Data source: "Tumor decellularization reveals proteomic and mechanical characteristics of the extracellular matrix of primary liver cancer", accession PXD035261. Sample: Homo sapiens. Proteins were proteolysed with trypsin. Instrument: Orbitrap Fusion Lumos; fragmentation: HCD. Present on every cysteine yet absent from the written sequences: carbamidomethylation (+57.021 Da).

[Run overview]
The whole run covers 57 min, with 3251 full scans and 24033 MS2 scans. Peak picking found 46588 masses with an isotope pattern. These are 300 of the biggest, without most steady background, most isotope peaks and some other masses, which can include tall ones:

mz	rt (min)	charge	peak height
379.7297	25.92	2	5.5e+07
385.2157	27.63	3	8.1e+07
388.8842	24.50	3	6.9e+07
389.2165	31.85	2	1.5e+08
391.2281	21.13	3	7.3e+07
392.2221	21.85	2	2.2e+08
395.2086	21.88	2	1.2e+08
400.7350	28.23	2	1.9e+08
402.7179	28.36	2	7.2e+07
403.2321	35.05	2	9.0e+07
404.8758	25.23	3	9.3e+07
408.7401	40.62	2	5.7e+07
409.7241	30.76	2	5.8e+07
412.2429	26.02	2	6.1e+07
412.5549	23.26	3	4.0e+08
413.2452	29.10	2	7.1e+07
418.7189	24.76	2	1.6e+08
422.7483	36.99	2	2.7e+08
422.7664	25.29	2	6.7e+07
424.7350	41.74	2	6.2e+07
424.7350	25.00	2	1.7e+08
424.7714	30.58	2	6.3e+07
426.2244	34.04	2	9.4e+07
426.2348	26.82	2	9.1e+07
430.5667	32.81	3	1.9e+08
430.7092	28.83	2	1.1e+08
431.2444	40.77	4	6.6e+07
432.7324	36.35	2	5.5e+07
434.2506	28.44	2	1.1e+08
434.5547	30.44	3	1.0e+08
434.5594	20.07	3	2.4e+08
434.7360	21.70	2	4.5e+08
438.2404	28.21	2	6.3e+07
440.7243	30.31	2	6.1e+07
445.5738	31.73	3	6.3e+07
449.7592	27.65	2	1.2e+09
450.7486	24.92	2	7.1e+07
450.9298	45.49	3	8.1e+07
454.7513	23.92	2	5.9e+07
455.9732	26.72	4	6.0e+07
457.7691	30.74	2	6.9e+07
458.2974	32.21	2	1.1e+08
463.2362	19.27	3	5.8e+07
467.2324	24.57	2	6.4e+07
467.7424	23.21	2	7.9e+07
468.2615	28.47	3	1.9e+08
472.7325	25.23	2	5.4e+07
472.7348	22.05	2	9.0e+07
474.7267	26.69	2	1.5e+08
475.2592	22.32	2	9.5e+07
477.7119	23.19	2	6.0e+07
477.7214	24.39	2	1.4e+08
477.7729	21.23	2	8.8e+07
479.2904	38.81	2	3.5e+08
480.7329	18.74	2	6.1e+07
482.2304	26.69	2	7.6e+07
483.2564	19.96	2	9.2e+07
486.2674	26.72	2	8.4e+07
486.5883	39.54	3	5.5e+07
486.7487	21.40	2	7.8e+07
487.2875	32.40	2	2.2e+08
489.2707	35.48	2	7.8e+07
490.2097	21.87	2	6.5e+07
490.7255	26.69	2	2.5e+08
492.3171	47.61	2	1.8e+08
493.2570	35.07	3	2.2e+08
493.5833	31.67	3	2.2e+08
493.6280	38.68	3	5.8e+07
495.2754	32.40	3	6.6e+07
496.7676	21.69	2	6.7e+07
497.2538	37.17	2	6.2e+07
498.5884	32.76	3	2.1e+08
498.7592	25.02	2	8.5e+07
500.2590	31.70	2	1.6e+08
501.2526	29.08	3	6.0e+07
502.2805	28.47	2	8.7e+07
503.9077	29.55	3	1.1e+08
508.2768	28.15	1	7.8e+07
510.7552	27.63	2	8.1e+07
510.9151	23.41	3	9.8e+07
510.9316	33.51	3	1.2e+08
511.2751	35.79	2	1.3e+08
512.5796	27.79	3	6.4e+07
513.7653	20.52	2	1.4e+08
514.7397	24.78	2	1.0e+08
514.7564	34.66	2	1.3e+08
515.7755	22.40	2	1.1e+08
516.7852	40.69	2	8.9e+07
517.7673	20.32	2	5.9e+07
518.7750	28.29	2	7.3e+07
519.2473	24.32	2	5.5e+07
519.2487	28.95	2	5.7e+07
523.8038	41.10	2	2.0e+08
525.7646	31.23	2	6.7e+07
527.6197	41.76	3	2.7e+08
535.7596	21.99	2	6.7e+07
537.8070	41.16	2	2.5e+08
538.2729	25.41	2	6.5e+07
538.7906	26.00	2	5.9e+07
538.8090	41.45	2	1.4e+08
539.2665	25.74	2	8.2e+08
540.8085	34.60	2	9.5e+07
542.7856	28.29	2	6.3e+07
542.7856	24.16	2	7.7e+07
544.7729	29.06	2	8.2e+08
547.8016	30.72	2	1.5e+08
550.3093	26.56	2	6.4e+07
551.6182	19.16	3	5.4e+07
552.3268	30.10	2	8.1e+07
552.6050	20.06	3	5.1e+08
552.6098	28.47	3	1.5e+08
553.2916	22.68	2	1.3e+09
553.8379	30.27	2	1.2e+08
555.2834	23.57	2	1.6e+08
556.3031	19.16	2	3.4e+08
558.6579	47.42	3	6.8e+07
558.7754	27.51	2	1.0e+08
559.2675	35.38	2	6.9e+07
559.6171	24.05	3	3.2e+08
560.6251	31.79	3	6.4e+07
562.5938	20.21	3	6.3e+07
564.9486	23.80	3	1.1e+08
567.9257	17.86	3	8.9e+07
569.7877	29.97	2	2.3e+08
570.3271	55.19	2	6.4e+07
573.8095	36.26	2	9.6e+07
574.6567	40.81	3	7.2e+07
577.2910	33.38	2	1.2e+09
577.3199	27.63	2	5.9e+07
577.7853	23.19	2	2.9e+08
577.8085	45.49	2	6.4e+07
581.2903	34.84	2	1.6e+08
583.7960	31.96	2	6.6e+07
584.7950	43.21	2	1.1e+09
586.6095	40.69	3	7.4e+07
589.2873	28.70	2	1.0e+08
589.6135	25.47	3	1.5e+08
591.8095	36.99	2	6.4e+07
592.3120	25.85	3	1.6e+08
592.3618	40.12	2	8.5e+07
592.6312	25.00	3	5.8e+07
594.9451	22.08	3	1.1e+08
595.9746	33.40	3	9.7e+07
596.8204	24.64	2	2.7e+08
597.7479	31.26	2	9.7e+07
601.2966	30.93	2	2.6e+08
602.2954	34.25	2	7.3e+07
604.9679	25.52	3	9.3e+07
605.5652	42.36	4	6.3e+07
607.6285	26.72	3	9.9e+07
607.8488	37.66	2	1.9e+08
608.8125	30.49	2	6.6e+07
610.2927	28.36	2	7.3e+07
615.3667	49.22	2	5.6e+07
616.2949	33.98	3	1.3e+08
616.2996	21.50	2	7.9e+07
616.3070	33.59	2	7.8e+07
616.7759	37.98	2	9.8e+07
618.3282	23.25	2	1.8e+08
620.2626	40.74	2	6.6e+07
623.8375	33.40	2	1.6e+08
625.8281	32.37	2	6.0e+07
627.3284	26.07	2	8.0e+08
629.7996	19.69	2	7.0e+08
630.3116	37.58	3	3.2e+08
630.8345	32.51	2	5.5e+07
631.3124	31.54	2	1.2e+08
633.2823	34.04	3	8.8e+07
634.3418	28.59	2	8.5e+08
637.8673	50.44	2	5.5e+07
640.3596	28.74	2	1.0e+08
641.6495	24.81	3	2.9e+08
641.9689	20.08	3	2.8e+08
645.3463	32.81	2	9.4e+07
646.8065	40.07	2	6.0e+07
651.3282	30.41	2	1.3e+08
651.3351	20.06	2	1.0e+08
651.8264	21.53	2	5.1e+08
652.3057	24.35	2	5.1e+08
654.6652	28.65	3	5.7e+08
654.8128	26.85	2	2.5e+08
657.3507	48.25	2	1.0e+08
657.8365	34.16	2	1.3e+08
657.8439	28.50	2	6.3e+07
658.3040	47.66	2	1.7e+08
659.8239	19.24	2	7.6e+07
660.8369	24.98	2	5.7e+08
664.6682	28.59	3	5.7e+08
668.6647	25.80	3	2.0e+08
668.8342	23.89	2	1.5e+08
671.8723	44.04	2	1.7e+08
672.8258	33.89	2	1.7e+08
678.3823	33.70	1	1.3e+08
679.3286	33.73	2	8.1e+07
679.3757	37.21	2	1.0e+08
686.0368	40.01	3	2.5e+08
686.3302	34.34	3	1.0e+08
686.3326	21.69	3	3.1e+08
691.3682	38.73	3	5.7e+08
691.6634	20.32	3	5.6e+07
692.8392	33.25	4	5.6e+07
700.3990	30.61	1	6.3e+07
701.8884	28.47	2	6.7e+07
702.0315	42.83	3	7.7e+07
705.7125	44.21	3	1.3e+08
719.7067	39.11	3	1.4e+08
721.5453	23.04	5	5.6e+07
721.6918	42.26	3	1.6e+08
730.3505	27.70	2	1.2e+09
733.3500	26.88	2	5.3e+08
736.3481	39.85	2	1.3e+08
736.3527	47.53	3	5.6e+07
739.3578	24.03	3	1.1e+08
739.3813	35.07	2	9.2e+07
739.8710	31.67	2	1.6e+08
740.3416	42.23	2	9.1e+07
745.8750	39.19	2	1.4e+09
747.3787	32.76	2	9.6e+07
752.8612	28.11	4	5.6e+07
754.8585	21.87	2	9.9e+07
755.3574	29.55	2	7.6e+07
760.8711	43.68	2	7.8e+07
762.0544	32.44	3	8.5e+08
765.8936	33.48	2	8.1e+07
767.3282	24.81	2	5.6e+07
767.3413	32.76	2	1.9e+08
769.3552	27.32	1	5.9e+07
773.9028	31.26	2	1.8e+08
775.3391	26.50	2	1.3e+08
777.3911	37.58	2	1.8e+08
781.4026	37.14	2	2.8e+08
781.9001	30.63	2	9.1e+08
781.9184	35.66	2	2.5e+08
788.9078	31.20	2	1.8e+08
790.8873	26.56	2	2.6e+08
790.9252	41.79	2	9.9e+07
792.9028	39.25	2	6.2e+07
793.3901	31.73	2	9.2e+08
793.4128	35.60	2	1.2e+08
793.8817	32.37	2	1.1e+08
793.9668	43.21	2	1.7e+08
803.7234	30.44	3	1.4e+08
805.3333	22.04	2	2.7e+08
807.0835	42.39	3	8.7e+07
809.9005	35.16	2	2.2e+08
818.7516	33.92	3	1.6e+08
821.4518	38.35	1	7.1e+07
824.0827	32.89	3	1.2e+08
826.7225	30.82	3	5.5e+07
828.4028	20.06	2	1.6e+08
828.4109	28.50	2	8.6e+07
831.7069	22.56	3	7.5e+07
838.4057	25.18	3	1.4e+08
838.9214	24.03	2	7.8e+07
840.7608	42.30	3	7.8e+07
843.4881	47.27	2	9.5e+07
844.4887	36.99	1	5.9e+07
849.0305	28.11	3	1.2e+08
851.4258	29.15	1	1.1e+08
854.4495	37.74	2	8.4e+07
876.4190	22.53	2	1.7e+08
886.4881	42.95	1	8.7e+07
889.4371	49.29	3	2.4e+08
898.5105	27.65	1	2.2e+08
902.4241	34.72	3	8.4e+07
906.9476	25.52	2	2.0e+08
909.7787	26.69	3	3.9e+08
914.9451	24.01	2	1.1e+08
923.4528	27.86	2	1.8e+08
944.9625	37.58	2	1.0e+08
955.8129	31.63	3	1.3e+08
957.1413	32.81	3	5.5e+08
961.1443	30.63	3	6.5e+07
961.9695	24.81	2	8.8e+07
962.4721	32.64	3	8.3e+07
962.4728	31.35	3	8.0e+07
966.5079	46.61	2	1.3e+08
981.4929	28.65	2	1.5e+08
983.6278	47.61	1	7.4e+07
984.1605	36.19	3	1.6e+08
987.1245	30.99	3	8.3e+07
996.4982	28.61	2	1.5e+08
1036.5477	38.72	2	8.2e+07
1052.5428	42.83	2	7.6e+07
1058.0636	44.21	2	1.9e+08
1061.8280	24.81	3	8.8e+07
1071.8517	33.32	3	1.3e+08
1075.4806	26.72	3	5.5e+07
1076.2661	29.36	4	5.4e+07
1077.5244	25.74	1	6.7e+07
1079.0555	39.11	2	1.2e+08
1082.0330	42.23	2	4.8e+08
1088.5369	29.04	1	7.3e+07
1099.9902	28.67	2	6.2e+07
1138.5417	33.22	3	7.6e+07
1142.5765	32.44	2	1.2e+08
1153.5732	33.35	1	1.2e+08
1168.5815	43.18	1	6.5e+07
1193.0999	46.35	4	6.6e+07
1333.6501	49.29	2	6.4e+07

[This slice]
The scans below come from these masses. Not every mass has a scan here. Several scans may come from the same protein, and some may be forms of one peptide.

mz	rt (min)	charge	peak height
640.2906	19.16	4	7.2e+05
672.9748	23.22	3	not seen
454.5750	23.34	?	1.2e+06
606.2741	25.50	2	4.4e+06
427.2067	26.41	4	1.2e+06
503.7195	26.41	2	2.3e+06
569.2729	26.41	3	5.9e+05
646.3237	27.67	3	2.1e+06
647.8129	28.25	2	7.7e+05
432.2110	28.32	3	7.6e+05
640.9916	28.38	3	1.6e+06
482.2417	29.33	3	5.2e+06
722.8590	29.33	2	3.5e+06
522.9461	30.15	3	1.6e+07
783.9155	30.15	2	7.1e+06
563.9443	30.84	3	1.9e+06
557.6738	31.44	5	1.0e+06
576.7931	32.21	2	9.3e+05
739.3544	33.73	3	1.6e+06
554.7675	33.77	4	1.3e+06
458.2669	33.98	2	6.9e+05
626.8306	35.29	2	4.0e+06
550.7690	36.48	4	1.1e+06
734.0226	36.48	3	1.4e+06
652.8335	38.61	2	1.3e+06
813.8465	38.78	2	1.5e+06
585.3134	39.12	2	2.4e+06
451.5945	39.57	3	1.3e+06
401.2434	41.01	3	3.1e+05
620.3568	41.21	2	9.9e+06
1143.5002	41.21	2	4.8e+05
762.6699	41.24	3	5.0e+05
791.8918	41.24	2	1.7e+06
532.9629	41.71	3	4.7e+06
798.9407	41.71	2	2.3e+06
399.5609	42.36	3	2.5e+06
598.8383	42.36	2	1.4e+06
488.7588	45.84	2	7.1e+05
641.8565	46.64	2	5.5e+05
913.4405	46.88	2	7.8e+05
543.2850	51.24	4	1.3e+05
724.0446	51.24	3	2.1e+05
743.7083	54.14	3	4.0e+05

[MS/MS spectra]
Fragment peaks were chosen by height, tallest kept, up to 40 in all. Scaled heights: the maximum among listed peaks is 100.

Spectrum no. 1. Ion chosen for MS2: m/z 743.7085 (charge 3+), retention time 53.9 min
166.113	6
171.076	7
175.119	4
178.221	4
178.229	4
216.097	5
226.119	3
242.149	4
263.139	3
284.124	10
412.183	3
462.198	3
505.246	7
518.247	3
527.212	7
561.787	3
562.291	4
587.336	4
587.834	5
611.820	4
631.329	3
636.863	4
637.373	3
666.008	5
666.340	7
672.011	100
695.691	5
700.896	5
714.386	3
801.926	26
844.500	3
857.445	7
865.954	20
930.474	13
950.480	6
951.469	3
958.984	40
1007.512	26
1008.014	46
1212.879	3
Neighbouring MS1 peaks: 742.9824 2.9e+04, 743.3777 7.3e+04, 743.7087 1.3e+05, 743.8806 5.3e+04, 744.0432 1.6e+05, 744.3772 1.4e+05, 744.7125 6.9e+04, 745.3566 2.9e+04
Peak assignments:
y1: 175.119
y2++: 166.113
y7: 844.500
y10++: 587.336
y11++: 636.863
y12++: 700.896
y14++: 801.926
y15++: 865.954
y16++: 930.474
y17++: 958.984
y18++: 1007.512
y18+++: 672.011
y19+++: 695.691
b3: 216.097
y6-NH3: 714.386
y15-NH3++: 857.445
y17-NH3++: 950.480
int(GAP): 226.119
int(PGE): 284.124
int(PGEQ): 412.183
int(PGEQD): 527.212
y10++ iso1: 587.834
y18++ iso1: 1008.014
Ranking: {"SGAPGEQDSQVSEILSALERR": "high"}
Source protein: EMILIN-1 (EMILIN1, Q9Y6C2)

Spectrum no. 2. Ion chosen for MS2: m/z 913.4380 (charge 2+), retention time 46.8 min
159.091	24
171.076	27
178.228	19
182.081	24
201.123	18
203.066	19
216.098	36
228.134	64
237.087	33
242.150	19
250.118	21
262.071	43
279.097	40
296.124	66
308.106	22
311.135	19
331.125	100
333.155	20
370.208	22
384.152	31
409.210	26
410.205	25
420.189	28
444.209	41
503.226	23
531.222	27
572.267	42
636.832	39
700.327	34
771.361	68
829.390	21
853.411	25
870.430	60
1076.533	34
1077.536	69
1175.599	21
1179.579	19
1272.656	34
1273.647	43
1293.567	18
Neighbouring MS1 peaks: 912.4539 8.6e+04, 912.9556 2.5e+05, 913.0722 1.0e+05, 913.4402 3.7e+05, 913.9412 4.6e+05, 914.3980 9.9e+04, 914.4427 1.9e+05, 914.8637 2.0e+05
Peak assignments:
y1: 182.081
y2: 296.124
y3: 409.210
b2: 203.066
b3: 331.125
b4: 444.209
b5: 572.267
b6: 700.327
b7: 771.361
b8: 870.430
y2-NH3: 279.097
b8-NH3: 853.411
int(QGF): 333.155
int(QLQ): 370.208
int(SQGF): 420.189
Ranking: {"SDQLQQAVQSQGFINY": "high"}
Source protein: Protein transport protein Sec31A (SEC31A, O94979)

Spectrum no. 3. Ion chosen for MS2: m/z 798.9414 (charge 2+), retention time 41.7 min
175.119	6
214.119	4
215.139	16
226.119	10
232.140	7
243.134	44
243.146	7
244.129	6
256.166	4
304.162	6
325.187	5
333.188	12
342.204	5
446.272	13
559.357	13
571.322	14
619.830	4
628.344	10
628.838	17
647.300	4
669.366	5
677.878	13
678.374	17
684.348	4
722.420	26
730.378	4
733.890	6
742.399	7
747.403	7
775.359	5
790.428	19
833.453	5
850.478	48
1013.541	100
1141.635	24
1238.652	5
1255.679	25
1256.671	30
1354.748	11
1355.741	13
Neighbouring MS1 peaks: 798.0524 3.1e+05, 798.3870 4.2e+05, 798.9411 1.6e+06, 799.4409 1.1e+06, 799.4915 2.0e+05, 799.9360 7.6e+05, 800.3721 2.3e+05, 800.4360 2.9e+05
Peak assignments:
y1: 175.119
y2: 232.140
y3: 333.188
y4: 446.272
y5: 559.357
y6: 722.420
y7: 850.478
y8: 1013.541
y9: 1141.635
y9++: 571.322
y10: 1255.679
y10++: 628.344
y11: 1354.748
y11++: 677.878
y12++: 742.399
b2: 243.134
b3: 342.204
b6: 747.403
y7-NH3: 833.453
y10-NH3: 1238.652
y10-NH3++: 619.830
y11-NH3++: 669.366
y12-NH3++: 733.890
b6-NH3: 730.378
a2: 215.139
prec-NH3++: 790.428
int(VN): 214.119
int(NK): 243.146
y11++ iso1: 678.374
y11 iso1: 1355.741
Ranking: {"LEVNKYQYLLTGR": "high"}
Source protein: Metalloproteinase inhibitor 3 (TIMP3, P35625)

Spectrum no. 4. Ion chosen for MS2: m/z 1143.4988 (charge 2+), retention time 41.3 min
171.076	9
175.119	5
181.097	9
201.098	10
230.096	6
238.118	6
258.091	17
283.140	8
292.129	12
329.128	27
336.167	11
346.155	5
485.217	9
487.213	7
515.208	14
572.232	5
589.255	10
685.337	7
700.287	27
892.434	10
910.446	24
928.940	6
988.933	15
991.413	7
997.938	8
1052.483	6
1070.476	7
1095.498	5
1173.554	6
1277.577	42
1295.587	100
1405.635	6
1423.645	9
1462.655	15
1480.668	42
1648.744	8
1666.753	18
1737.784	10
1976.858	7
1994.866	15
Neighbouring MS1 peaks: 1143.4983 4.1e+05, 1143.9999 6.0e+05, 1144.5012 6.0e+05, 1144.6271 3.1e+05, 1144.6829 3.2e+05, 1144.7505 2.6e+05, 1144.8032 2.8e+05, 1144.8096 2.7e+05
Peak assignments:
y1: 175.119
y3: 485.217
y5: 685.337
y7: 910.446
y8: 1070.476
y10: 1295.587
y11: 1423.645
y12: 1480.668
y13: 1666.753
y14: 1737.784
y16: 1994.866
y16++: 997.938
b2: 292.129
b8: 991.413
y7-H2O: 892.434
y10-H2O: 1277.577
y11-H2O: 1405.635
y12-H2O: 1462.655
y13-H2O: 1648.744
y16-H2O: 1976.858
y16-H2O++: 988.933
int(PC-CO): 230.096
int(PC): 258.091
int(GQP): 283.140
int(PCA): 329.128
int(PCAW): 515.208
int(PCAWG): 572.232
int(PCAWGQ): 700.287
Ranking: {"YQPCAWGQPQCPQSIM(+15.99)YR": "high"}
Source protein: EMILIN-1 (EMILIN1, Q9Y6C2)

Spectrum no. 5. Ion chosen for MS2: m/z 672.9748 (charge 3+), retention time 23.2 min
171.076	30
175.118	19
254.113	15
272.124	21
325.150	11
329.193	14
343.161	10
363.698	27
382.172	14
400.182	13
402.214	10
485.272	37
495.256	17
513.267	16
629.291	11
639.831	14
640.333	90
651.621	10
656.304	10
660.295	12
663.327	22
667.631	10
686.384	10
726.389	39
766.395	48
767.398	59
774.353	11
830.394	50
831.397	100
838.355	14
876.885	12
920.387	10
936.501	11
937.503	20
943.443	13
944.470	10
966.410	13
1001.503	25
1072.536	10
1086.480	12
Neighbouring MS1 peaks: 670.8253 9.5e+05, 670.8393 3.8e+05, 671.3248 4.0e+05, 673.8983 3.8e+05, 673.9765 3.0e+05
Peak assignments:
y3: 402.214
y16++: 943.443
y16+++: 629.291
b8: 838.355
b9: 966.410
b15++: 876.885
y13-NH3++: 774.353
Ranking: {"MPSHQGAEQQQQQHHVF": "fairly high"}
Source protein: Protein transport protein Sec31A (SEC31A, O94979)

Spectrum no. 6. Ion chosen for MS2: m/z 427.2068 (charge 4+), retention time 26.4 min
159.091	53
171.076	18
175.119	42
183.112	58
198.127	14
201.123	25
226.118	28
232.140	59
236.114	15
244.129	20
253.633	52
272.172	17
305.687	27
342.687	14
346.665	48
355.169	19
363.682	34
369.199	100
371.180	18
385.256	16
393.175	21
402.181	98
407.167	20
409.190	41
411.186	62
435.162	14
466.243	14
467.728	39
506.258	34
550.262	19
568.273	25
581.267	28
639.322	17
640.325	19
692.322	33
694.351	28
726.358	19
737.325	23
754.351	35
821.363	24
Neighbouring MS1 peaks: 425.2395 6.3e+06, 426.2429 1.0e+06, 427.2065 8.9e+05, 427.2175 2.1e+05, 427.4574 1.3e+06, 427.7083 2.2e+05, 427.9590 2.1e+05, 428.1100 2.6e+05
Peak assignments:
y1: 175.119
y2: 232.140
y3: 369.199
y4: 506.258
y4++: 253.633
y6: 692.322
y6++: 346.665
y7: 821.363
y7++: 411.186
y8++: 467.728
y7-H2O++: 402.181
b5-H2O: 568.273
b6-H2O: 754.351
a2: 201.123
int(DK): 244.129
immonium W: 159.091
Ranking: {"EVDKNWLEGEHHGR": "high"}
Source protein: Vinexin (SORBS3, O60504)

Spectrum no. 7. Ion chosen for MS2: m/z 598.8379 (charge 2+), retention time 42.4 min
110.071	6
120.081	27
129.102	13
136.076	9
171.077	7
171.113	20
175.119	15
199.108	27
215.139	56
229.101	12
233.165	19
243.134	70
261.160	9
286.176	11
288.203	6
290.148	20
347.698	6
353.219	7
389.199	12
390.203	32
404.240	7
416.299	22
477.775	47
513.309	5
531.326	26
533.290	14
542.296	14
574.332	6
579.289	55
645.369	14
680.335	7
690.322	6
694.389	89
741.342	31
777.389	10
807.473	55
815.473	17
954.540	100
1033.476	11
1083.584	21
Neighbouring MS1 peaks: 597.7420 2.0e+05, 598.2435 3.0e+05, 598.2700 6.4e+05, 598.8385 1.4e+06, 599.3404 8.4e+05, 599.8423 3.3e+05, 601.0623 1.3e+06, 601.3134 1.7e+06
Peak assignments:
y1: 175.119
y2: 288.203
y3: 416.299
y4: 531.326
y5: 694.389
y5++: 347.698
y6: 807.473
y6++: 404.240
y7: 954.540
y7++: 477.775
y8: 1083.584
y8++: 542.296
b2: 243.134
b3: 390.203
y4-H2O: 513.309
y8-H2O++: 533.290
a2: 215.139
int(FL-CO): 233.165
int(FL): 261.160
immonium F: 120.081
immonium Y: 136.076
Ranking: {"LEFLYDKLR": "high"}
Source protein: Protein transport protein Sec31A (SEC31A, O94979)

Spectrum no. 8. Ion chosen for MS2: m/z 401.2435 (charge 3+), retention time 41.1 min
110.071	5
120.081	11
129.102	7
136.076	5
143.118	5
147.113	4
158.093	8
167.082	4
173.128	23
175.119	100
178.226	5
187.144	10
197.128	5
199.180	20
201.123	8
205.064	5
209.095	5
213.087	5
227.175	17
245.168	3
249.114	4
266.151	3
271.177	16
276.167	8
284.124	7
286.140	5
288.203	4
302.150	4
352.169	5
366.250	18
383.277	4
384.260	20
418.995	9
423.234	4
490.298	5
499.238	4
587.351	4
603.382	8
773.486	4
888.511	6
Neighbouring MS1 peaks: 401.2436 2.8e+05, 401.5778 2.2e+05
Peak assignments:
y1: 147.113
y4: 490.298
y5: 603.382
y7: 773.486
y8: 888.511
b2: 201.123
y1-H2O: 129.102
a2: 173.128
Ranking: {"SLIDGILTNKK": "fairly high"}
Source protein: 17-beta-hydroxysteroid dehydrogenase 13 (HSD17B13, Q7Z5P4)

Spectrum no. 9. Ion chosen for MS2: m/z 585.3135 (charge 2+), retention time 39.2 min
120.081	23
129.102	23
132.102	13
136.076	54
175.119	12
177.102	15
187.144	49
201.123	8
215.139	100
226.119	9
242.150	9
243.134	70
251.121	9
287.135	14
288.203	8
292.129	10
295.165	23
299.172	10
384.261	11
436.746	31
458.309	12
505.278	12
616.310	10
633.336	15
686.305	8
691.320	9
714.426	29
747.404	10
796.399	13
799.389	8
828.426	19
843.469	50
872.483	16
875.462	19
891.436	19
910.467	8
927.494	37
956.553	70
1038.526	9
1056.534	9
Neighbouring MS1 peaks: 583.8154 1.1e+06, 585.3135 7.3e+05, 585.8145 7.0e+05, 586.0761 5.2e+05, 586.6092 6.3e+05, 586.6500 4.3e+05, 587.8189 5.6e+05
Relative to scan 3, the neutral mass is about 427.26 Da lighter. The peaks in common include scan 3's b2 and b6. Moved by the same mass: that scan's y5 to 132.102 (y1 here), y6 to 295.165 (y2 here), y10 to 828.426 (y6 here), y11 to 927.494 (y7 here).
Peak assignments:
y1: 132.102
y2: 295.165
y6: 828.426
y7: 927.494
y8: 1056.534
b2: 243.134
b6: 747.404
b7: 875.462
b8: 1038.526
y7-NH3: 910.467
a2: 215.139
int(YQ): 292.129
int(VNKY): 505.278
immonium Y: 136.076
Ranking: {"LEVNKYQYL": "high"}
Source protein: Metalloproteinase inhibitor 3 (TIMP3, P35625)

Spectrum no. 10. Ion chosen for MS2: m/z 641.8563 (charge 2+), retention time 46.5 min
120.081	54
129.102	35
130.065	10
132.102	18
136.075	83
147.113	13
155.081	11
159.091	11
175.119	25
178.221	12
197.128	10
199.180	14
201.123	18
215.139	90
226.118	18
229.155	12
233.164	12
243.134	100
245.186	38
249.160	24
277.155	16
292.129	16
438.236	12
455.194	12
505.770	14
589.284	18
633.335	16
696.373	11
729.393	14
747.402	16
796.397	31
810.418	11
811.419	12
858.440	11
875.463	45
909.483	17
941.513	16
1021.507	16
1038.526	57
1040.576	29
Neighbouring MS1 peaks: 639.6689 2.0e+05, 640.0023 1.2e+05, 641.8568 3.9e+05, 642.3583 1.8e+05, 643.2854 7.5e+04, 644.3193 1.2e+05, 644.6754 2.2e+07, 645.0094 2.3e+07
Relative to scan 9, the neutral mass is about 113.09 Da heavier. Shared peaks include scan 9's b2, b6, b7, b8 and y1. Shifted by that mass: scan 9's y6 to 941.513 (y7 here), y7 to 1040.576 (y8 here).
Peak assignments:
y1: 132.102
y2: 245.186
y7: 941.513
y8: 1040.576
b2: 243.134
b6: 747.402
b7: 875.463
b7++: 438.236
b8: 1038.526
b6-H2O: 729.393
b7-NH3: 858.440
b8-NH3: 1021.507
a2: 215.139
int(YL-CO): 249.160
int(YL): 277.155
int(YQ): 292.129
int(YQY): 455.194
immonium Y: 136.075
Ranking: {"LEVNKYQYLL": "high"}
Source protein: Metalloproteinase inhibitor 3 (TIMP3, P35625)

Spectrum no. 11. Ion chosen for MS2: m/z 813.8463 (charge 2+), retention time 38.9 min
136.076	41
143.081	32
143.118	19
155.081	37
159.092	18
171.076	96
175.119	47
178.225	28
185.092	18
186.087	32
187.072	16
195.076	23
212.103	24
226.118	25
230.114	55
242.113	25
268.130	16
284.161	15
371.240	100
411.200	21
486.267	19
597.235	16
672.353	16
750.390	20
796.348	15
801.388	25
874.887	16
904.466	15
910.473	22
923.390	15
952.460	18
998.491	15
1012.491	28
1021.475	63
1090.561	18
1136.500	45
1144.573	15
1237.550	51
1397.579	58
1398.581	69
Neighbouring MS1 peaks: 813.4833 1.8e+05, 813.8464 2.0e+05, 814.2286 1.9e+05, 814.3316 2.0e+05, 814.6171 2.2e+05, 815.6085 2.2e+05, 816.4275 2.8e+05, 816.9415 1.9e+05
Peak assignments:
y1: 175.119
y3: 371.240
y4: 486.267
y5: 672.353
y6: 801.388
y8: 1021.475
y9: 1136.500
y10: 1237.550
y11: 1397.579
b2: 230.114
b2-H2O: 212.103
immonium Y: 136.076
immonium W: 159.092
y11 iso1: 1398.581
Ranking: {"TQCTDGYEWDPVR": "high"}
Source protein: EGF-containing fibulin-like extracellular matrix protein 1 (EFEMP1, Q12805)

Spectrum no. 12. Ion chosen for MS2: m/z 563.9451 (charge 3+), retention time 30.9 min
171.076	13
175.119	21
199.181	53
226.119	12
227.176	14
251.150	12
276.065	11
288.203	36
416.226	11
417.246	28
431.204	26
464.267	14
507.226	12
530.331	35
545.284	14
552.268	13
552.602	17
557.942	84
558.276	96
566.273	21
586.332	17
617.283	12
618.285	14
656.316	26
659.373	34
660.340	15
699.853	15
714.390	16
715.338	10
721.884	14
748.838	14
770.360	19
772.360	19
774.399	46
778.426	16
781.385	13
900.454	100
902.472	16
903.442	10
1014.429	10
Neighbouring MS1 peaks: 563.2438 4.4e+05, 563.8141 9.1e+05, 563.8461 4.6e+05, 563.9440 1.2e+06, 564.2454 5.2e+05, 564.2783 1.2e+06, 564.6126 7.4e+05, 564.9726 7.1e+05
Peak assignments:
y1: 175.119
y2: 288.203
y3: 417.246
y4: 530.331
y5: 659.373
y6: 774.399
y7: 903.442
y11++: 699.853
y12++: 781.385
b4: 545.284
b3-NH3: 431.204
b5-NH3: 656.316
b6-NH3: 770.360
b8-NH3: 1014.429
b8-H2O++: 507.226
prec-H2O+++: 557.942
int(PQ): 226.119
prec-H2O+++ iso1: 558.276
Ranking: {"QYRPQNEDELELR": "high"}
Source protein: Vinexin (SORBS3, O60504)

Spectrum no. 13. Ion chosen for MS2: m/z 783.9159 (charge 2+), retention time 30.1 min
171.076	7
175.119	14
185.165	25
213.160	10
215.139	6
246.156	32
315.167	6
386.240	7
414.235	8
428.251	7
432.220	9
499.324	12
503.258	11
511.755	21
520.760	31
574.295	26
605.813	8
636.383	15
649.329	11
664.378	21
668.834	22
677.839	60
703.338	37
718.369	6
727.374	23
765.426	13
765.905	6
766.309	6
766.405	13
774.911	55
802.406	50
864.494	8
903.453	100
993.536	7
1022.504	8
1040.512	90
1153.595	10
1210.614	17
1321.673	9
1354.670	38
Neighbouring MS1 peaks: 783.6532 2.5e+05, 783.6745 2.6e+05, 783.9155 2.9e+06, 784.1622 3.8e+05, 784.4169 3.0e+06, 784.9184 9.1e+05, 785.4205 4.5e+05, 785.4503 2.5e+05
Peak assignments:
y1: 175.119
y2: 246.156
y4: 432.220
y5: 503.258
y6: 574.295
y7: 703.338
y8: 802.406
y9: 903.453
y10: 1040.512
y10++: 520.760
y11: 1153.595
y12: 1210.614
y12++: 605.813
y13++: 649.329
y14: 1354.670
y14++: 677.839
y15++: 727.374
b2: 213.160
b5: 414.235
b7: 664.378
b8: 765.426
b9: 864.494
b10: 993.536
b14: 1321.673
y10-H2O: 1022.504
y10-H2O++: 511.755
y14-H2O++: 668.834
y15-H2O++: 718.369
a2: 185.165
a5: 386.240
a7: 636.383
prec-H2O++: 774.911
int(GSGL): 315.167
Ranking: {"LVGSGLHTVEAAGEAR": "high"}
Source protein: EMILIN-1 (EMILIN1, Q9Y6C2)

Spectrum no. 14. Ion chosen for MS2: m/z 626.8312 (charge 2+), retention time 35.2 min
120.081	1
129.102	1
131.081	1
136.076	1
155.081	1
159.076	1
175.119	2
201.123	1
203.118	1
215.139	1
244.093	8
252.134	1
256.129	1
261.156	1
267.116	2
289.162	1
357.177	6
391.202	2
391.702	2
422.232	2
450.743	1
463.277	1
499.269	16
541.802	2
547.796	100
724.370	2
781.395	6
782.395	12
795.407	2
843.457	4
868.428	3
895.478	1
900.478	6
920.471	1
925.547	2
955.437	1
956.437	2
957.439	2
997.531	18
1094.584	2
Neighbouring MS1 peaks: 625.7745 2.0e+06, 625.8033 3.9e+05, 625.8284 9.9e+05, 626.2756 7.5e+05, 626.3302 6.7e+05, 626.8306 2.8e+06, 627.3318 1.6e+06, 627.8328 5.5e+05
Peak assignments:
y1: 175.119
y7: 843.457
y7++: 422.232
y8: 900.478
y8++: 450.743
y9: 997.531
y9++: 499.269
y10: 1094.584
y10++: 547.796
b2: 159.076
b3: 256.129
a2: 131.081
int(PG): 155.081
int(PPG): 252.134
Ranking: {"SAPPGPSEELLR": "fairly high"}
Source protein: EMILIN-1 (EMILIN1, Q9Y6C2)

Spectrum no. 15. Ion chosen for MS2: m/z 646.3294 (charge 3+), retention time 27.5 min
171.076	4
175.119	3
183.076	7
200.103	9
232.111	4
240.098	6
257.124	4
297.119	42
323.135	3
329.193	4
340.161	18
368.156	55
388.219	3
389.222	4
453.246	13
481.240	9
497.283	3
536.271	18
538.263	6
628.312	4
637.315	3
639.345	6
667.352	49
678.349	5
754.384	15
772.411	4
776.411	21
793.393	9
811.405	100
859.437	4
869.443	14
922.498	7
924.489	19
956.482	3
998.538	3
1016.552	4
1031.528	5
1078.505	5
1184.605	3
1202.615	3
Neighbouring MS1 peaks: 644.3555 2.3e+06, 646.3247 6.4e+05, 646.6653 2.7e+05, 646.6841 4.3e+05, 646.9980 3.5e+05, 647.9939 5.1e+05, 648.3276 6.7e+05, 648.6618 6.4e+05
Peak assignments:
y4: 536.271
y12++: 678.349
y14++: 776.411
y16++: 869.443
b2: 200.103
b3: 257.124
b2-NH3: 183.076
b3-NH3: 240.098
b4-H2O: 368.156
Ranking: {"AQGEPVAGHESPKIPYEK": "fairly high"}
Source protein: Protein transport protein Sec31A (SEC31A, O94979)

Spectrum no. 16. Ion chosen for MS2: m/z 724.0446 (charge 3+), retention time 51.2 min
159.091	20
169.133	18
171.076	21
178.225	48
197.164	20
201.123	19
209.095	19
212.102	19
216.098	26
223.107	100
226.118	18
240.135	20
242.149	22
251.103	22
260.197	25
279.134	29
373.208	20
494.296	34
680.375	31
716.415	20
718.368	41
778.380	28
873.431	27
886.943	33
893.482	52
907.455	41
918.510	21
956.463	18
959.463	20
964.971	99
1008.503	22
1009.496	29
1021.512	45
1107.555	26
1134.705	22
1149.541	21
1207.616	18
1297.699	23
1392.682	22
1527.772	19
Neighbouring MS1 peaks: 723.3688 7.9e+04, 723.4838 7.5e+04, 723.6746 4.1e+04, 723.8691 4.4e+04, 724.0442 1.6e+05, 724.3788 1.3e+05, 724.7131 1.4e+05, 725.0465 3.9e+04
Peak assignments:
y2: 260.197
y4: 494.296
y5: 680.375
y7: 893.482
y10: 1297.699
y12: 1527.772
y15++: 907.455
y16++: 964.971
y17++: 1021.512
b8: 873.431
b10: 1149.541
y16-NH3++: 956.463
prec-NH3+++: 718.368
int(SQ): 216.098
immonium W: 159.091
Ranking: {"KIDASQTEFEKNVWSFLK": "high"}
Source protein: Protein transport protein Sec31A (SEC31A, O94979)

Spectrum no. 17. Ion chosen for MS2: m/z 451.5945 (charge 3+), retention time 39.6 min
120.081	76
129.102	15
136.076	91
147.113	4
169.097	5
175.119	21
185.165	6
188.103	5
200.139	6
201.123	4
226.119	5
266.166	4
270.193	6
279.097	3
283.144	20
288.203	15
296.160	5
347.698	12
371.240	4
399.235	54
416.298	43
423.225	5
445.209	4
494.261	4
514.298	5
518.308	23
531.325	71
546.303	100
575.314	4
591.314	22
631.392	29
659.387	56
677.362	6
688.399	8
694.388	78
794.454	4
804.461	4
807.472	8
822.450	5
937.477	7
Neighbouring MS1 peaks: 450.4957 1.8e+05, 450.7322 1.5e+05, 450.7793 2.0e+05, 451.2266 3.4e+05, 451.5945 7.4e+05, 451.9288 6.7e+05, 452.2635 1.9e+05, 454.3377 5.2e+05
Relative to scan 7, this peptide measures about 156.10 Da heavier. Shared peaks include scan 7's y1, y2, y3, y4, y5, y5++ and y6. Moved by the same mass: that scan's b2 to 399.235 (b3 here), b3 to 546.303 (b4 here).
Peak assignments:
y1: 175.119
y2: 288.203
y3: 416.298
y4: 531.325
y4++: 266.166
y5: 694.388
y5++: 347.698
y6: 807.472
b2: 270.193
b3: 399.235
b4: 546.303
b5: 659.387
b6: 822.450
b7: 937.477
y3-NH3++: 200.139
y4-NH3: 514.298
y5-NH3: 677.362
a3: 371.240
a4: 518.308
a5: 631.392
a6: 794.454
int(YD): 279.097
immonium F: 120.081
immonium Y: 136.076
Ranking: {"RLEFLYDKLR": "high"}
Source protein: Protein transport protein Sec31A (SEC31A, O94979)

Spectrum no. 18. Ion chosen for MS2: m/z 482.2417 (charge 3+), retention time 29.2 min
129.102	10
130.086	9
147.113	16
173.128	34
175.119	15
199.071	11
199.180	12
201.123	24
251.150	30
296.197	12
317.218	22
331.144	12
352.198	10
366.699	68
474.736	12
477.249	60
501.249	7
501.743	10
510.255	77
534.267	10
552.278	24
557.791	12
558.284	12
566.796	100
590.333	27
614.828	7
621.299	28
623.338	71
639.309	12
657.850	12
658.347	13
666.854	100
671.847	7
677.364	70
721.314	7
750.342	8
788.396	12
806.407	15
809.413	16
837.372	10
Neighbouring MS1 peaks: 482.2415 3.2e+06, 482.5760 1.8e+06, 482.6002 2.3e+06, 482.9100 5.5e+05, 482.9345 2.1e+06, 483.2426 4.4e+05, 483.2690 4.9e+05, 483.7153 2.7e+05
Peak assignments:
y1: 147.113
y3: 317.218
y4: 477.249
y5: 590.333
y6: 677.364
y7: 806.407
b2: 251.150
b3: 352.198
b5: 552.278
b6: 639.309
y1-H2O: 129.102
y1-NH3: 130.086
y7-H2O: 788.396
b5-H2O: 534.267
b6-H2O: 621.299
b7-H2O: 750.342
b8-H2O: 837.372
int(LCG): 331.144
Ranking: {"IHTEASESLCGLK": "high"}
Source protein: Metalloproteinase inhibitor 3 (TIMP3, P35625)

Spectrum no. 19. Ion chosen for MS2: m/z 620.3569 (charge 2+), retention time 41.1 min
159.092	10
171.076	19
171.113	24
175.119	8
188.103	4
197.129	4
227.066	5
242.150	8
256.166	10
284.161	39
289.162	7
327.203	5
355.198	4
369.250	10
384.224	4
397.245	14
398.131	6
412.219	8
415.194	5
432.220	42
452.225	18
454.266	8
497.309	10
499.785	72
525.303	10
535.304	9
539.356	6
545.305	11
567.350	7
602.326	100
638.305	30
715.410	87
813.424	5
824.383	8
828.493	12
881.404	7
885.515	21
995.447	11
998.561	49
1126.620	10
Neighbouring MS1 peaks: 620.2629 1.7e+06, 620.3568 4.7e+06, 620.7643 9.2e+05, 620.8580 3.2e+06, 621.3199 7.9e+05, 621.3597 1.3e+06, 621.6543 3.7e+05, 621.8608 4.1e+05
Peak assignments: nothing assigned
Ranking: unassigned
A peptide near this m/z would explain some peaks: EDGGGWWYNR [z=2] - y1 175.119, y2 289.162, y3 452.225, y4 638.305, y5 824.383, y6 881.404, y8 995.447

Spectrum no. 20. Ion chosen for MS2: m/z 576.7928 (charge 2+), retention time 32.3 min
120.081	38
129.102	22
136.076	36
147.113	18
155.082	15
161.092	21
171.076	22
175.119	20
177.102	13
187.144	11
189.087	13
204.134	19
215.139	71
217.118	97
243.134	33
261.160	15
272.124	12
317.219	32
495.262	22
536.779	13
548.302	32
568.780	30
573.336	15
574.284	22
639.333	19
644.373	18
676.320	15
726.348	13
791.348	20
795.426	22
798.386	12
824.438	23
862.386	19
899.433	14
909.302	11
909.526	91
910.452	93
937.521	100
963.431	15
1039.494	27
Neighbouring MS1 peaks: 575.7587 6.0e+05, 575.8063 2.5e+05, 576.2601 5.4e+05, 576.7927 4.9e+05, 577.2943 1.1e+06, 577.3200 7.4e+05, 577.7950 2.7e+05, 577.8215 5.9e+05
Peak assignments:
y1: 147.113
y5: 639.333
y7: 795.426
y8: 910.452
y9: 1039.494
b2: 243.134
y1-H2O: 129.102
a2: 215.139
int(DGV): 272.124
immonium Y: 136.076
Ranking: {"LEDGVETYVK": "high"}
Source protein: EMILIN-1 (EMILIN1, Q9Y6C2)

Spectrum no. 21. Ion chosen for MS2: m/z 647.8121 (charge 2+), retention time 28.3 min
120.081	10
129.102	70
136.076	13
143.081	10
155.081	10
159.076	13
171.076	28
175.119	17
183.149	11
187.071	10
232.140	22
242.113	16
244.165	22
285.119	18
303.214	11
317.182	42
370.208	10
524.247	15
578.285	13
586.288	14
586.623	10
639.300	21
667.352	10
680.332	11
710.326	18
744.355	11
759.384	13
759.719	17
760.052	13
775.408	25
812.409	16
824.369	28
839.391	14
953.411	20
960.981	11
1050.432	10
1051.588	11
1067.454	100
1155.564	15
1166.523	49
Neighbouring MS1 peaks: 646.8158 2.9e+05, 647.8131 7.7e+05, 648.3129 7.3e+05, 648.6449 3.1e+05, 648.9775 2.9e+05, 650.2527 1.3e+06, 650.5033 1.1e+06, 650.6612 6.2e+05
Peak assignments:
y1: 175.119
y2: 232.140
y4: 524.247
y5: 710.326
y6: 824.369
y7: 953.411
y8: 1067.454
y9: 1166.523
y8-NH3: 1050.432
prec-NH3++: 639.300
immonium Y: 136.076
Ranking: {"KVNENWYEGR": "high"}
Source protein: Vinexin (SORBS3, O60504)

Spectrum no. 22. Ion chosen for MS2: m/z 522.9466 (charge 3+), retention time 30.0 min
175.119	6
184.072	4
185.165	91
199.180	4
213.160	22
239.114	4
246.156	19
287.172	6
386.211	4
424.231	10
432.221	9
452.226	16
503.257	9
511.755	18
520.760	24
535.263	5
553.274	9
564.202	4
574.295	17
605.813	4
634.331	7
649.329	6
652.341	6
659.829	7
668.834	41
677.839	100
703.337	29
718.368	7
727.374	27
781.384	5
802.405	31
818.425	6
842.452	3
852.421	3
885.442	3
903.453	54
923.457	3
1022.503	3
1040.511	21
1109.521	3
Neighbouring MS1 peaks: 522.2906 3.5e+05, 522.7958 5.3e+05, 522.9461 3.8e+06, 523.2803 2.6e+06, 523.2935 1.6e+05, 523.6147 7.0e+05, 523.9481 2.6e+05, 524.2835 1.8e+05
The same neutral mass as scan 13, at another charge and at about the same time. Recurring here: that scan's y8, y9, y10, y10++, y12++, y13++, y14++ and y15++.
Peak assignments:
y1: 175.119
y2: 246.156
y4: 432.221
y5: 503.257
y6: 574.295
y7: 703.337
y8: 802.405
y9: 903.453
y9++: 452.226
y10: 1040.511
y10++: 520.760
y12++: 605.813
y13++: 649.329
y14++: 677.839
y15++: 727.374
b2: 213.160
y9-H2O: 885.442
y10-H2O: 1022.503
y10-H2O++: 511.755
y14-H2O++: 668.834
y15-H2O++: 718.368
b14-H2O++: 652.341
a2: 185.165
int(HT): 239.114
Ranking: {"LVGSGLHTVEAAGEAR": "high"}
Source protein: EMILIN-1 (EMILIN1, Q9Y6C2)

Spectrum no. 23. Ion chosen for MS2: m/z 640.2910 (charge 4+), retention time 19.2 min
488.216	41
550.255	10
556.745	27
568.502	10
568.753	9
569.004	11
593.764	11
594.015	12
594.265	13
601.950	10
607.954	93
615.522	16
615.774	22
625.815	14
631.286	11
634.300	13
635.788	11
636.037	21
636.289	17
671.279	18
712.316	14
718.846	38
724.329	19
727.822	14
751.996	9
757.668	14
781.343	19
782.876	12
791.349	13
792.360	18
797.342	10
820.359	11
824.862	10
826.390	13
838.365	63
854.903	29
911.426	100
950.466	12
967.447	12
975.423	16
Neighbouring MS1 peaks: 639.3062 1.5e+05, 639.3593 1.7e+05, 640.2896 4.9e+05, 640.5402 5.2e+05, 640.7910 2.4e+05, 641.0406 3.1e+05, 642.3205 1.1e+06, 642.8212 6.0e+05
Peak assignments:
y6: 550.255
y9: 781.343
y10: 838.365
y11: 975.423
y11++: 488.216
y12++: 556.745
y14++: 671.279
y15++: 727.822
y17++: 824.862
y22+++: 757.668
y22++++: 568.502
y23+++: 791.349
y23++++: 593.764
y24+++: 820.359
y24++++: 615.522
b7: 797.342
b9: 967.447
b14++: 792.360
prec-H2O++++: 635.788
prec-NH3++++: 636.037
y22++++ iso1: 568.753
y22++++ iso2: 569.004
y23++++ iso1: 594.015
y23++++ iso2: 594.265
y24++++ iso1: 615.774
prec-NH3++++ iso1: 636.289
Ranking: {"VSTHDQELGHLN(+0.98)NHHGGSSSSGGSR": "low", "VSTHDQELGHLNN(+0.98)HHGGSSSSGGSR": "low"}
These differ only in where the modification sits.
Source protein: EMILIN-1 (EMILIN1, Q9Y6C2)

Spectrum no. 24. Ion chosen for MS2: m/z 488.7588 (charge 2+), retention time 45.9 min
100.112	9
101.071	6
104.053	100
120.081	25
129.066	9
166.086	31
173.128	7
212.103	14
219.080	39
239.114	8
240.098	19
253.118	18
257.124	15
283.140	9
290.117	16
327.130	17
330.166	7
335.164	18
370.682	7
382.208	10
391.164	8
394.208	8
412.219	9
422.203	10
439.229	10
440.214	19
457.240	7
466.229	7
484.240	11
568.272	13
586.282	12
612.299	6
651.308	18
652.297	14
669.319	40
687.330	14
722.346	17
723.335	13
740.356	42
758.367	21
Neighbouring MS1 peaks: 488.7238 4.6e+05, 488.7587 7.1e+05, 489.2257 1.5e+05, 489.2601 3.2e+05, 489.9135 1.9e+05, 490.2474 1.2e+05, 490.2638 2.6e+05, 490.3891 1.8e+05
Peak assignments:
y1: 166.086
y2: 253.118
b2: 212.103
b3: 283.140
b4: 382.208
immonium F: 120.081
Ranking: {"NPAVLSAASF": "medium"}
Source protein: Protein transport protein Sec31A (SEC31A, O94979), if the peptide is right

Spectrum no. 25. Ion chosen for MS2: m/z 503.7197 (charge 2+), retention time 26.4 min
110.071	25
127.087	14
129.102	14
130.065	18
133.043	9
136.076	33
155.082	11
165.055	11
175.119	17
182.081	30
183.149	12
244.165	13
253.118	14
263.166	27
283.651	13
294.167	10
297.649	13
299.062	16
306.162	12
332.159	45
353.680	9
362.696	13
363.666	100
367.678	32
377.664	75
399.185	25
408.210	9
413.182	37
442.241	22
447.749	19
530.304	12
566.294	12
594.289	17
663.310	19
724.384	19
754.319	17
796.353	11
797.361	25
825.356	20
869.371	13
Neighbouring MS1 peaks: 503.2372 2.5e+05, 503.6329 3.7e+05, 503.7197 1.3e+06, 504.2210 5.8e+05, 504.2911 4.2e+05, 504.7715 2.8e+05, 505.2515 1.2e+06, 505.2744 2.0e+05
Peak assignments:
y1: 182.081
y2: 253.118
y6: 869.371
b2: 294.167
b3: 408.210
b4: 594.289
b4++: 297.649
b5: 754.319
b5++: 377.664
b6: 825.356
b6++: 413.182
a4: 566.294
a6: 797.361
immonium H: 110.071
immonium C(cam): 133.043
immonium Y: 136.076
Ranking: {"HRNWCAY": "high"}
Source protein: EMILIN-1 (EMILIN1, Q9Y6C2)

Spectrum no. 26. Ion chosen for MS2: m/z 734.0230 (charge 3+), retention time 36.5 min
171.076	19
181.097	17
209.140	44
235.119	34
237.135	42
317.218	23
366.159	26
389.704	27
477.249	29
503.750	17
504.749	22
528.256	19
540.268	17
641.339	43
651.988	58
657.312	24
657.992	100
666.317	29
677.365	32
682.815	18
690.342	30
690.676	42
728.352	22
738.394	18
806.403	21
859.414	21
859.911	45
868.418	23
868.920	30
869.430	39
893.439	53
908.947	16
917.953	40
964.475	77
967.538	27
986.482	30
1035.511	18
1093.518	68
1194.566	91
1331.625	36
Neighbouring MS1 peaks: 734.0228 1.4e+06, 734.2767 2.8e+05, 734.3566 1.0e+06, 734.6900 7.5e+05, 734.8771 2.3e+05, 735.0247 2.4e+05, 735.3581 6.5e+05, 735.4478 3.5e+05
Compared with scan 18, the neutral mass is about 755.34 Da heavier. The peaks in common include scan 18's y3, y4, y6 and y7.
Peak assignments:
y3: 317.218
y4: 477.249
y6: 677.365
y7: 806.403
y8: 893.439
y9: 964.475
y10: 1093.518
y11: 1194.566
y12: 1331.625
y12++: 666.317
y15++: 868.418
y16++: 917.953
y17++: 986.482
y17+++: 657.992
y18+++: 690.342
b3: 366.159
b7: 869.430
b8++: 503.750
y12-H2O++: 657.312
y15-H2O++: 859.414
y15-NH3++: 859.911
y16-H2O++: 908.947
prec-NH3+++: 728.352
int(HV-CO): 209.140
int(PH): 235.119
int(HV): 237.135
int(HVQY): 528.256
int(PHVQYI): 738.394
y18+++ iso1: 690.676
y15++ iso1: 868.920
Ranking: {"MPHVQYIHTEASESLCGLK": "high"}
Source protein: Metalloproteinase inhibitor 3 (TIMP3, P35625)

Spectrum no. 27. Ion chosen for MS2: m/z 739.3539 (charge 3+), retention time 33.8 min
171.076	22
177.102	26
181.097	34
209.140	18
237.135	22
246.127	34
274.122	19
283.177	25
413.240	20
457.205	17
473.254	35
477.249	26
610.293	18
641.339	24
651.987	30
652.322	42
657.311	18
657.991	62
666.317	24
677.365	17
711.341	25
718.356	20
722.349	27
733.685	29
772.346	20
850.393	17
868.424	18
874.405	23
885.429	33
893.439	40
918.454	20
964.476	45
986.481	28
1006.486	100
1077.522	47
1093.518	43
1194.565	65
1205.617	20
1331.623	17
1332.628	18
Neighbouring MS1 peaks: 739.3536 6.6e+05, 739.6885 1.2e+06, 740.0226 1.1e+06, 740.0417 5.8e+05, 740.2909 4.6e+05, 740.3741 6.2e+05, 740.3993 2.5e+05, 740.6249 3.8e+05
Against scan 26, this peptide measures about 15.99 Da heavier. The peaks in common include scan 26's y9, y10, y11, y12, y12++, y15++, y17++ and y17+++. Moved by the same mass: that scan's b7 to 885.429.
Peak assignments:
y4: 477.249
y6: 677.365
y8: 893.439
y9: 964.476
y10: 1093.518
y11: 1194.565
y12: 1331.623
y12++: 666.317
y15++: 868.424
y17++: 986.481
y17+++: 657.991
b6: 772.346
b7: 885.429
y12-H2O++: 657.311
b2-CH4SO: 181.097
prec-NH3+++: 733.685
y12 iso1: 1332.628
Ranking: {"M(+15.99)PHVQYIHTEASESLCGLK": "high"}
Source protein: Metalloproteinase inhibitor 3 (TIMP3, P35625)

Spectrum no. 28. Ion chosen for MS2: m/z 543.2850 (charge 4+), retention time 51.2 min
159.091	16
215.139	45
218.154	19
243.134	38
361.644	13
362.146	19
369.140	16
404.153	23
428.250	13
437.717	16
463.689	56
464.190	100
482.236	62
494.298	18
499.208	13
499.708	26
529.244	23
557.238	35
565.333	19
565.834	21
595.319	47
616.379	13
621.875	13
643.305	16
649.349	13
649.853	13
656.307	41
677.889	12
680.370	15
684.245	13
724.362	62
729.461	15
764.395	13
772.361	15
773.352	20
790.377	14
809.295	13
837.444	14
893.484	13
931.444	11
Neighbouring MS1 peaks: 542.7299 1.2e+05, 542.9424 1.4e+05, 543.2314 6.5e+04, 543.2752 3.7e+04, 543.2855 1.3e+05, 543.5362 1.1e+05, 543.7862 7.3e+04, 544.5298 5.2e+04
Same neutral mass as scan 16, in a different charge state and at about the same time. The peaks in common include that scan's y4, y5 and y7.
Peak assignments:
y4: 494.298
y5: 680.370
y7: 893.484
y10++: 649.349
y12++: 764.395
b4: 428.250
immonium W: 159.091
y10++ iso1: 649.853
Ranking: {"KIDASQTEFEKNVWSFLK": "fairly high"}
Source protein: Protein transport protein Sec31A (SEC31A, O94979)

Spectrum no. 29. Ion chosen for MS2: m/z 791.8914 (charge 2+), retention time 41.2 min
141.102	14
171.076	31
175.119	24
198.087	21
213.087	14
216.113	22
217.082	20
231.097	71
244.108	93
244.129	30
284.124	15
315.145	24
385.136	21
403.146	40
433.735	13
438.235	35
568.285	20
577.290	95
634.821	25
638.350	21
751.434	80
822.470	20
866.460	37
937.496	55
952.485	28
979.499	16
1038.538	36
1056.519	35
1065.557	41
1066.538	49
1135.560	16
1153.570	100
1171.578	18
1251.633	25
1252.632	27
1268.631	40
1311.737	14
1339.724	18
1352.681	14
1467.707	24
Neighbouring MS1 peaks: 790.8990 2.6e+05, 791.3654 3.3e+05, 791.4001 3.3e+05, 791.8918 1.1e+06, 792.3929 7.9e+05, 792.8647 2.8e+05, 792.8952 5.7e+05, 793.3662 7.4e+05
Peak assignments:
y2: 231.097
y11: 1171.578
y12: 1268.631
y12++: 634.821
b2: 244.108
b3: 315.145
b9: 952.485
b10: 1065.557
b12: 1251.633
b13: 1352.681
b14: 1467.707
y2-H2O: 213.087
y10-H2O: 1056.519
y11-H2O: 1153.570
y11-H2O++: 577.290
a2: 216.113
int(TD): 217.082
int(DK): 244.129
int(N(+0.98)ATD): 403.146
int(PPDK): 438.235
int(PPDKSI): 638.350
b12 iso1: 1252.632
Ranking: {"GWAPPDKSIIN(+0.98)ATDP": "fairly high"}
Source protein: Metalloproteinase inhibitor 3 (TIMP3, P35625)

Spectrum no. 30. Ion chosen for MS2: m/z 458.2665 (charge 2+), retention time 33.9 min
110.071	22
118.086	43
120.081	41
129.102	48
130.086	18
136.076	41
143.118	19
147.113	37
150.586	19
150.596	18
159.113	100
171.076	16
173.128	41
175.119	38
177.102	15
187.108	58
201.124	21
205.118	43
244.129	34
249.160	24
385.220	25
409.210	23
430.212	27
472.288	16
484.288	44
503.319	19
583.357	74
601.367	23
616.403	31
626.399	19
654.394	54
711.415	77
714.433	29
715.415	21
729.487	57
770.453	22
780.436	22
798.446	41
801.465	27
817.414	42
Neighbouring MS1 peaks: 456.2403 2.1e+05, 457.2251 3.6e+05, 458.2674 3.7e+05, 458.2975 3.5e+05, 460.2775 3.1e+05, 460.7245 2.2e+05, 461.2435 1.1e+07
Peak assignments:
y1: 118.086
y2: 205.118
b3: 385.220
b4: 484.288
b5: 583.357
b6: 654.394
b7: 711.415
b8: 798.446
y2-H2O: 187.108
y3-H2O: 244.129
b8-H2O: 780.436
a6: 626.399
a8: 770.453
Ranking: {"RLDVVAGSV": "high"}
Source protein: EMILIN-1 (EMILIN1, Q9Y6C2)

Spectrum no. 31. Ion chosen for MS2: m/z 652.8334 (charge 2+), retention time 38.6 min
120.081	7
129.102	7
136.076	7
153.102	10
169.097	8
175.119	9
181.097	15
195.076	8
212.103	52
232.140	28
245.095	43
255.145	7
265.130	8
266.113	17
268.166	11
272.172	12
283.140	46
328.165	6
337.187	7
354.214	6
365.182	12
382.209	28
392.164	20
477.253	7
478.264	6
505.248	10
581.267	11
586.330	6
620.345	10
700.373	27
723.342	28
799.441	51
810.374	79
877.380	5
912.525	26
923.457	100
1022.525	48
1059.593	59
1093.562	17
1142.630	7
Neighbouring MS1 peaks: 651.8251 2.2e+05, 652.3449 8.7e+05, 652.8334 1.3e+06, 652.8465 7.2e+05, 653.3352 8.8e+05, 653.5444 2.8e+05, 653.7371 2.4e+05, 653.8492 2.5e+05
Peak assignments:
y1: 175.119
y2: 232.140
y5: 581.267
y7: 723.342
y8: 810.374
y9: 923.457
y10: 1022.525
y11: 1093.562
b2: 212.103
b3: 283.140
b4: 382.209
b2-NH3: 195.076
b3-H2O: 265.130
b3-NH3: 266.113
b4-NH3: 365.182
b5-NH3: 478.264
a3: 255.145
a4: 354.214
int(PA): 169.097
int(PAV): 268.166
immonium F: 120.081
Ranking: {"NPAVLSAASFDGR": "high"}
Source protein: Protein transport protein Sec31A (SEC31A, O94979)
Another precursor seems to contribute: PM(+15.99)FIVNTNVPR [z=2] - b2 245.095, y2 272.172, b3 392.164, b4 505.248, y5 586.330, y6 700.373, y7 799.441, y8 912.525, y9 1059.593

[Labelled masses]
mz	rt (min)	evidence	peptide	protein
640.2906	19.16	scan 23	VSTHDQELGHLN(+0.98)NHHGGSSSSGGSR (site uncertain)	EMILIN1
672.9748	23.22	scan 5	MPSHQGAEQQQQQHHVF	SEC31A
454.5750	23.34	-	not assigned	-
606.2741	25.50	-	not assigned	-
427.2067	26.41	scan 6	EVDKNWLEGEHHGR	SORBS3
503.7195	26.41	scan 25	HRNWCAY	EMILIN1
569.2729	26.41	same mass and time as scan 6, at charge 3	EVDKNWLEGEHHGR	SORBS3
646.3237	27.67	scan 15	AQGEPVAGHESPKIPYEK	SEC31A
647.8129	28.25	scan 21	KVNENWYEGR	SORBS3
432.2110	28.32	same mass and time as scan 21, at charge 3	KVNENWYEGR	SORBS3
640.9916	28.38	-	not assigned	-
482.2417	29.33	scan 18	IHTEASESLCGLK	TIMP3
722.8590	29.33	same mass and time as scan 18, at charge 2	IHTEASESLCGLK	TIMP3
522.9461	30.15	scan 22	LVGSGLHTVEAAGEAR	EMILIN1
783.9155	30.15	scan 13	LVGSGLHTVEAAGEAR	EMILIN1
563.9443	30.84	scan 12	QYRPQNEDELELR	SORBS3
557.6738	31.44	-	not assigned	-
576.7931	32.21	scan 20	LEDGVETYVK	EMILIN1
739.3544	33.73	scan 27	M(+15.99)PHVQYIHTEASESLCGLK	TIMP3
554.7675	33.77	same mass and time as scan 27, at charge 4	M(+15.99)PHVQYIHTEASESLCGLK	TIMP3
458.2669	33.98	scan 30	RLDVVAGSV	EMILIN1
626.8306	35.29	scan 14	SAPPGPSEELLR	EMILIN1
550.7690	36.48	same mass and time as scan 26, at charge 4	MPHVQYIHTEASESLCGLK	TIMP3
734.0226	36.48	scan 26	MPHVQYIHTEASESLCGLK	TIMP3
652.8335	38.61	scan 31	NPAVLSAASFDGR	SEC31A
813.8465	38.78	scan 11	TQCTDGYEWDPVR	EFEMP1
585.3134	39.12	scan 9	LEVNKYQYL	TIMP3
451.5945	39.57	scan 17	RLEFLYDKLR	SEC31A
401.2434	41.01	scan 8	SLIDGILTNKK	HSD17B13
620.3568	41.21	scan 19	not assigned	-
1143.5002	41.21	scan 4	YQPCAWGQPQCPQSIM(+15.99)YR	EMILIN1
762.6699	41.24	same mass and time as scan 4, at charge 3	YQPCAWGQPQCPQSIM(+15.99)YR	EMILIN1
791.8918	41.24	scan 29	GWAPPDKSIIN(+0.98)ATDP	TIMP3
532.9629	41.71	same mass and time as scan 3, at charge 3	LEVNKYQYLLTGR	TIMP3
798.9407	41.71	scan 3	LEVNKYQYLLTGR	TIMP3
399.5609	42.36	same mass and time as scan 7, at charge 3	LEFLYDKLR	SEC31A
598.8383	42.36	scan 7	LEFLYDKLR	SEC31A
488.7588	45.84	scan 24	NPAVLSAASF (uncertain)	SEC31A, if the peptide is right
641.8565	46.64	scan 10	LEVNKYQYLL	TIMP3
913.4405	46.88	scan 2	SDQLQQAVQSQGFINY	SEC31A
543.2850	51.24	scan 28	KIDASQTEFEKNVWSFLK	SEC31A
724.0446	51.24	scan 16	KIDASQTEFEKNVWSFLK	SEC31A
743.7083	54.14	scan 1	SGAPGEQDSQVSEILSALERR	EMILIN1

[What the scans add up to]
- Scans 1, 4, 13, 14, 20, 22, 23, 25 and 30: 8 peptides of EMILIN-1 (EMILIN1, Q9Y6C2). These scans cover residues 56-62, 72-99, 251-275, 281-292, 368-376, 483-503 and 513-528 of its 1016 residues.
- Scans 2, 5, 7, 15, 16, 17, 28 and 31: 7 peptides of Protein transport protein Sec31A (SEC31A, O94979). These scans cover residues 315-327, 412-428, 442-457, 461-478, 789-806 and 1149-1158 of its 1220 residues. Scan 24 may belong here too.
- Scans 3, 9, 10, 18, 26, 27 and 29: 6 peptides of Metalloproteinase inhibitor 3 (TIMP3, P35625). These scans cover residues 76-107 and 197-211 of its 211 residues.
- Scans 6, 12 and 21: 3 peptides of Vinexin (SORBS3, O60504). These scans cover residues 412-425, 486-495 and 622-634 of its 671 residues.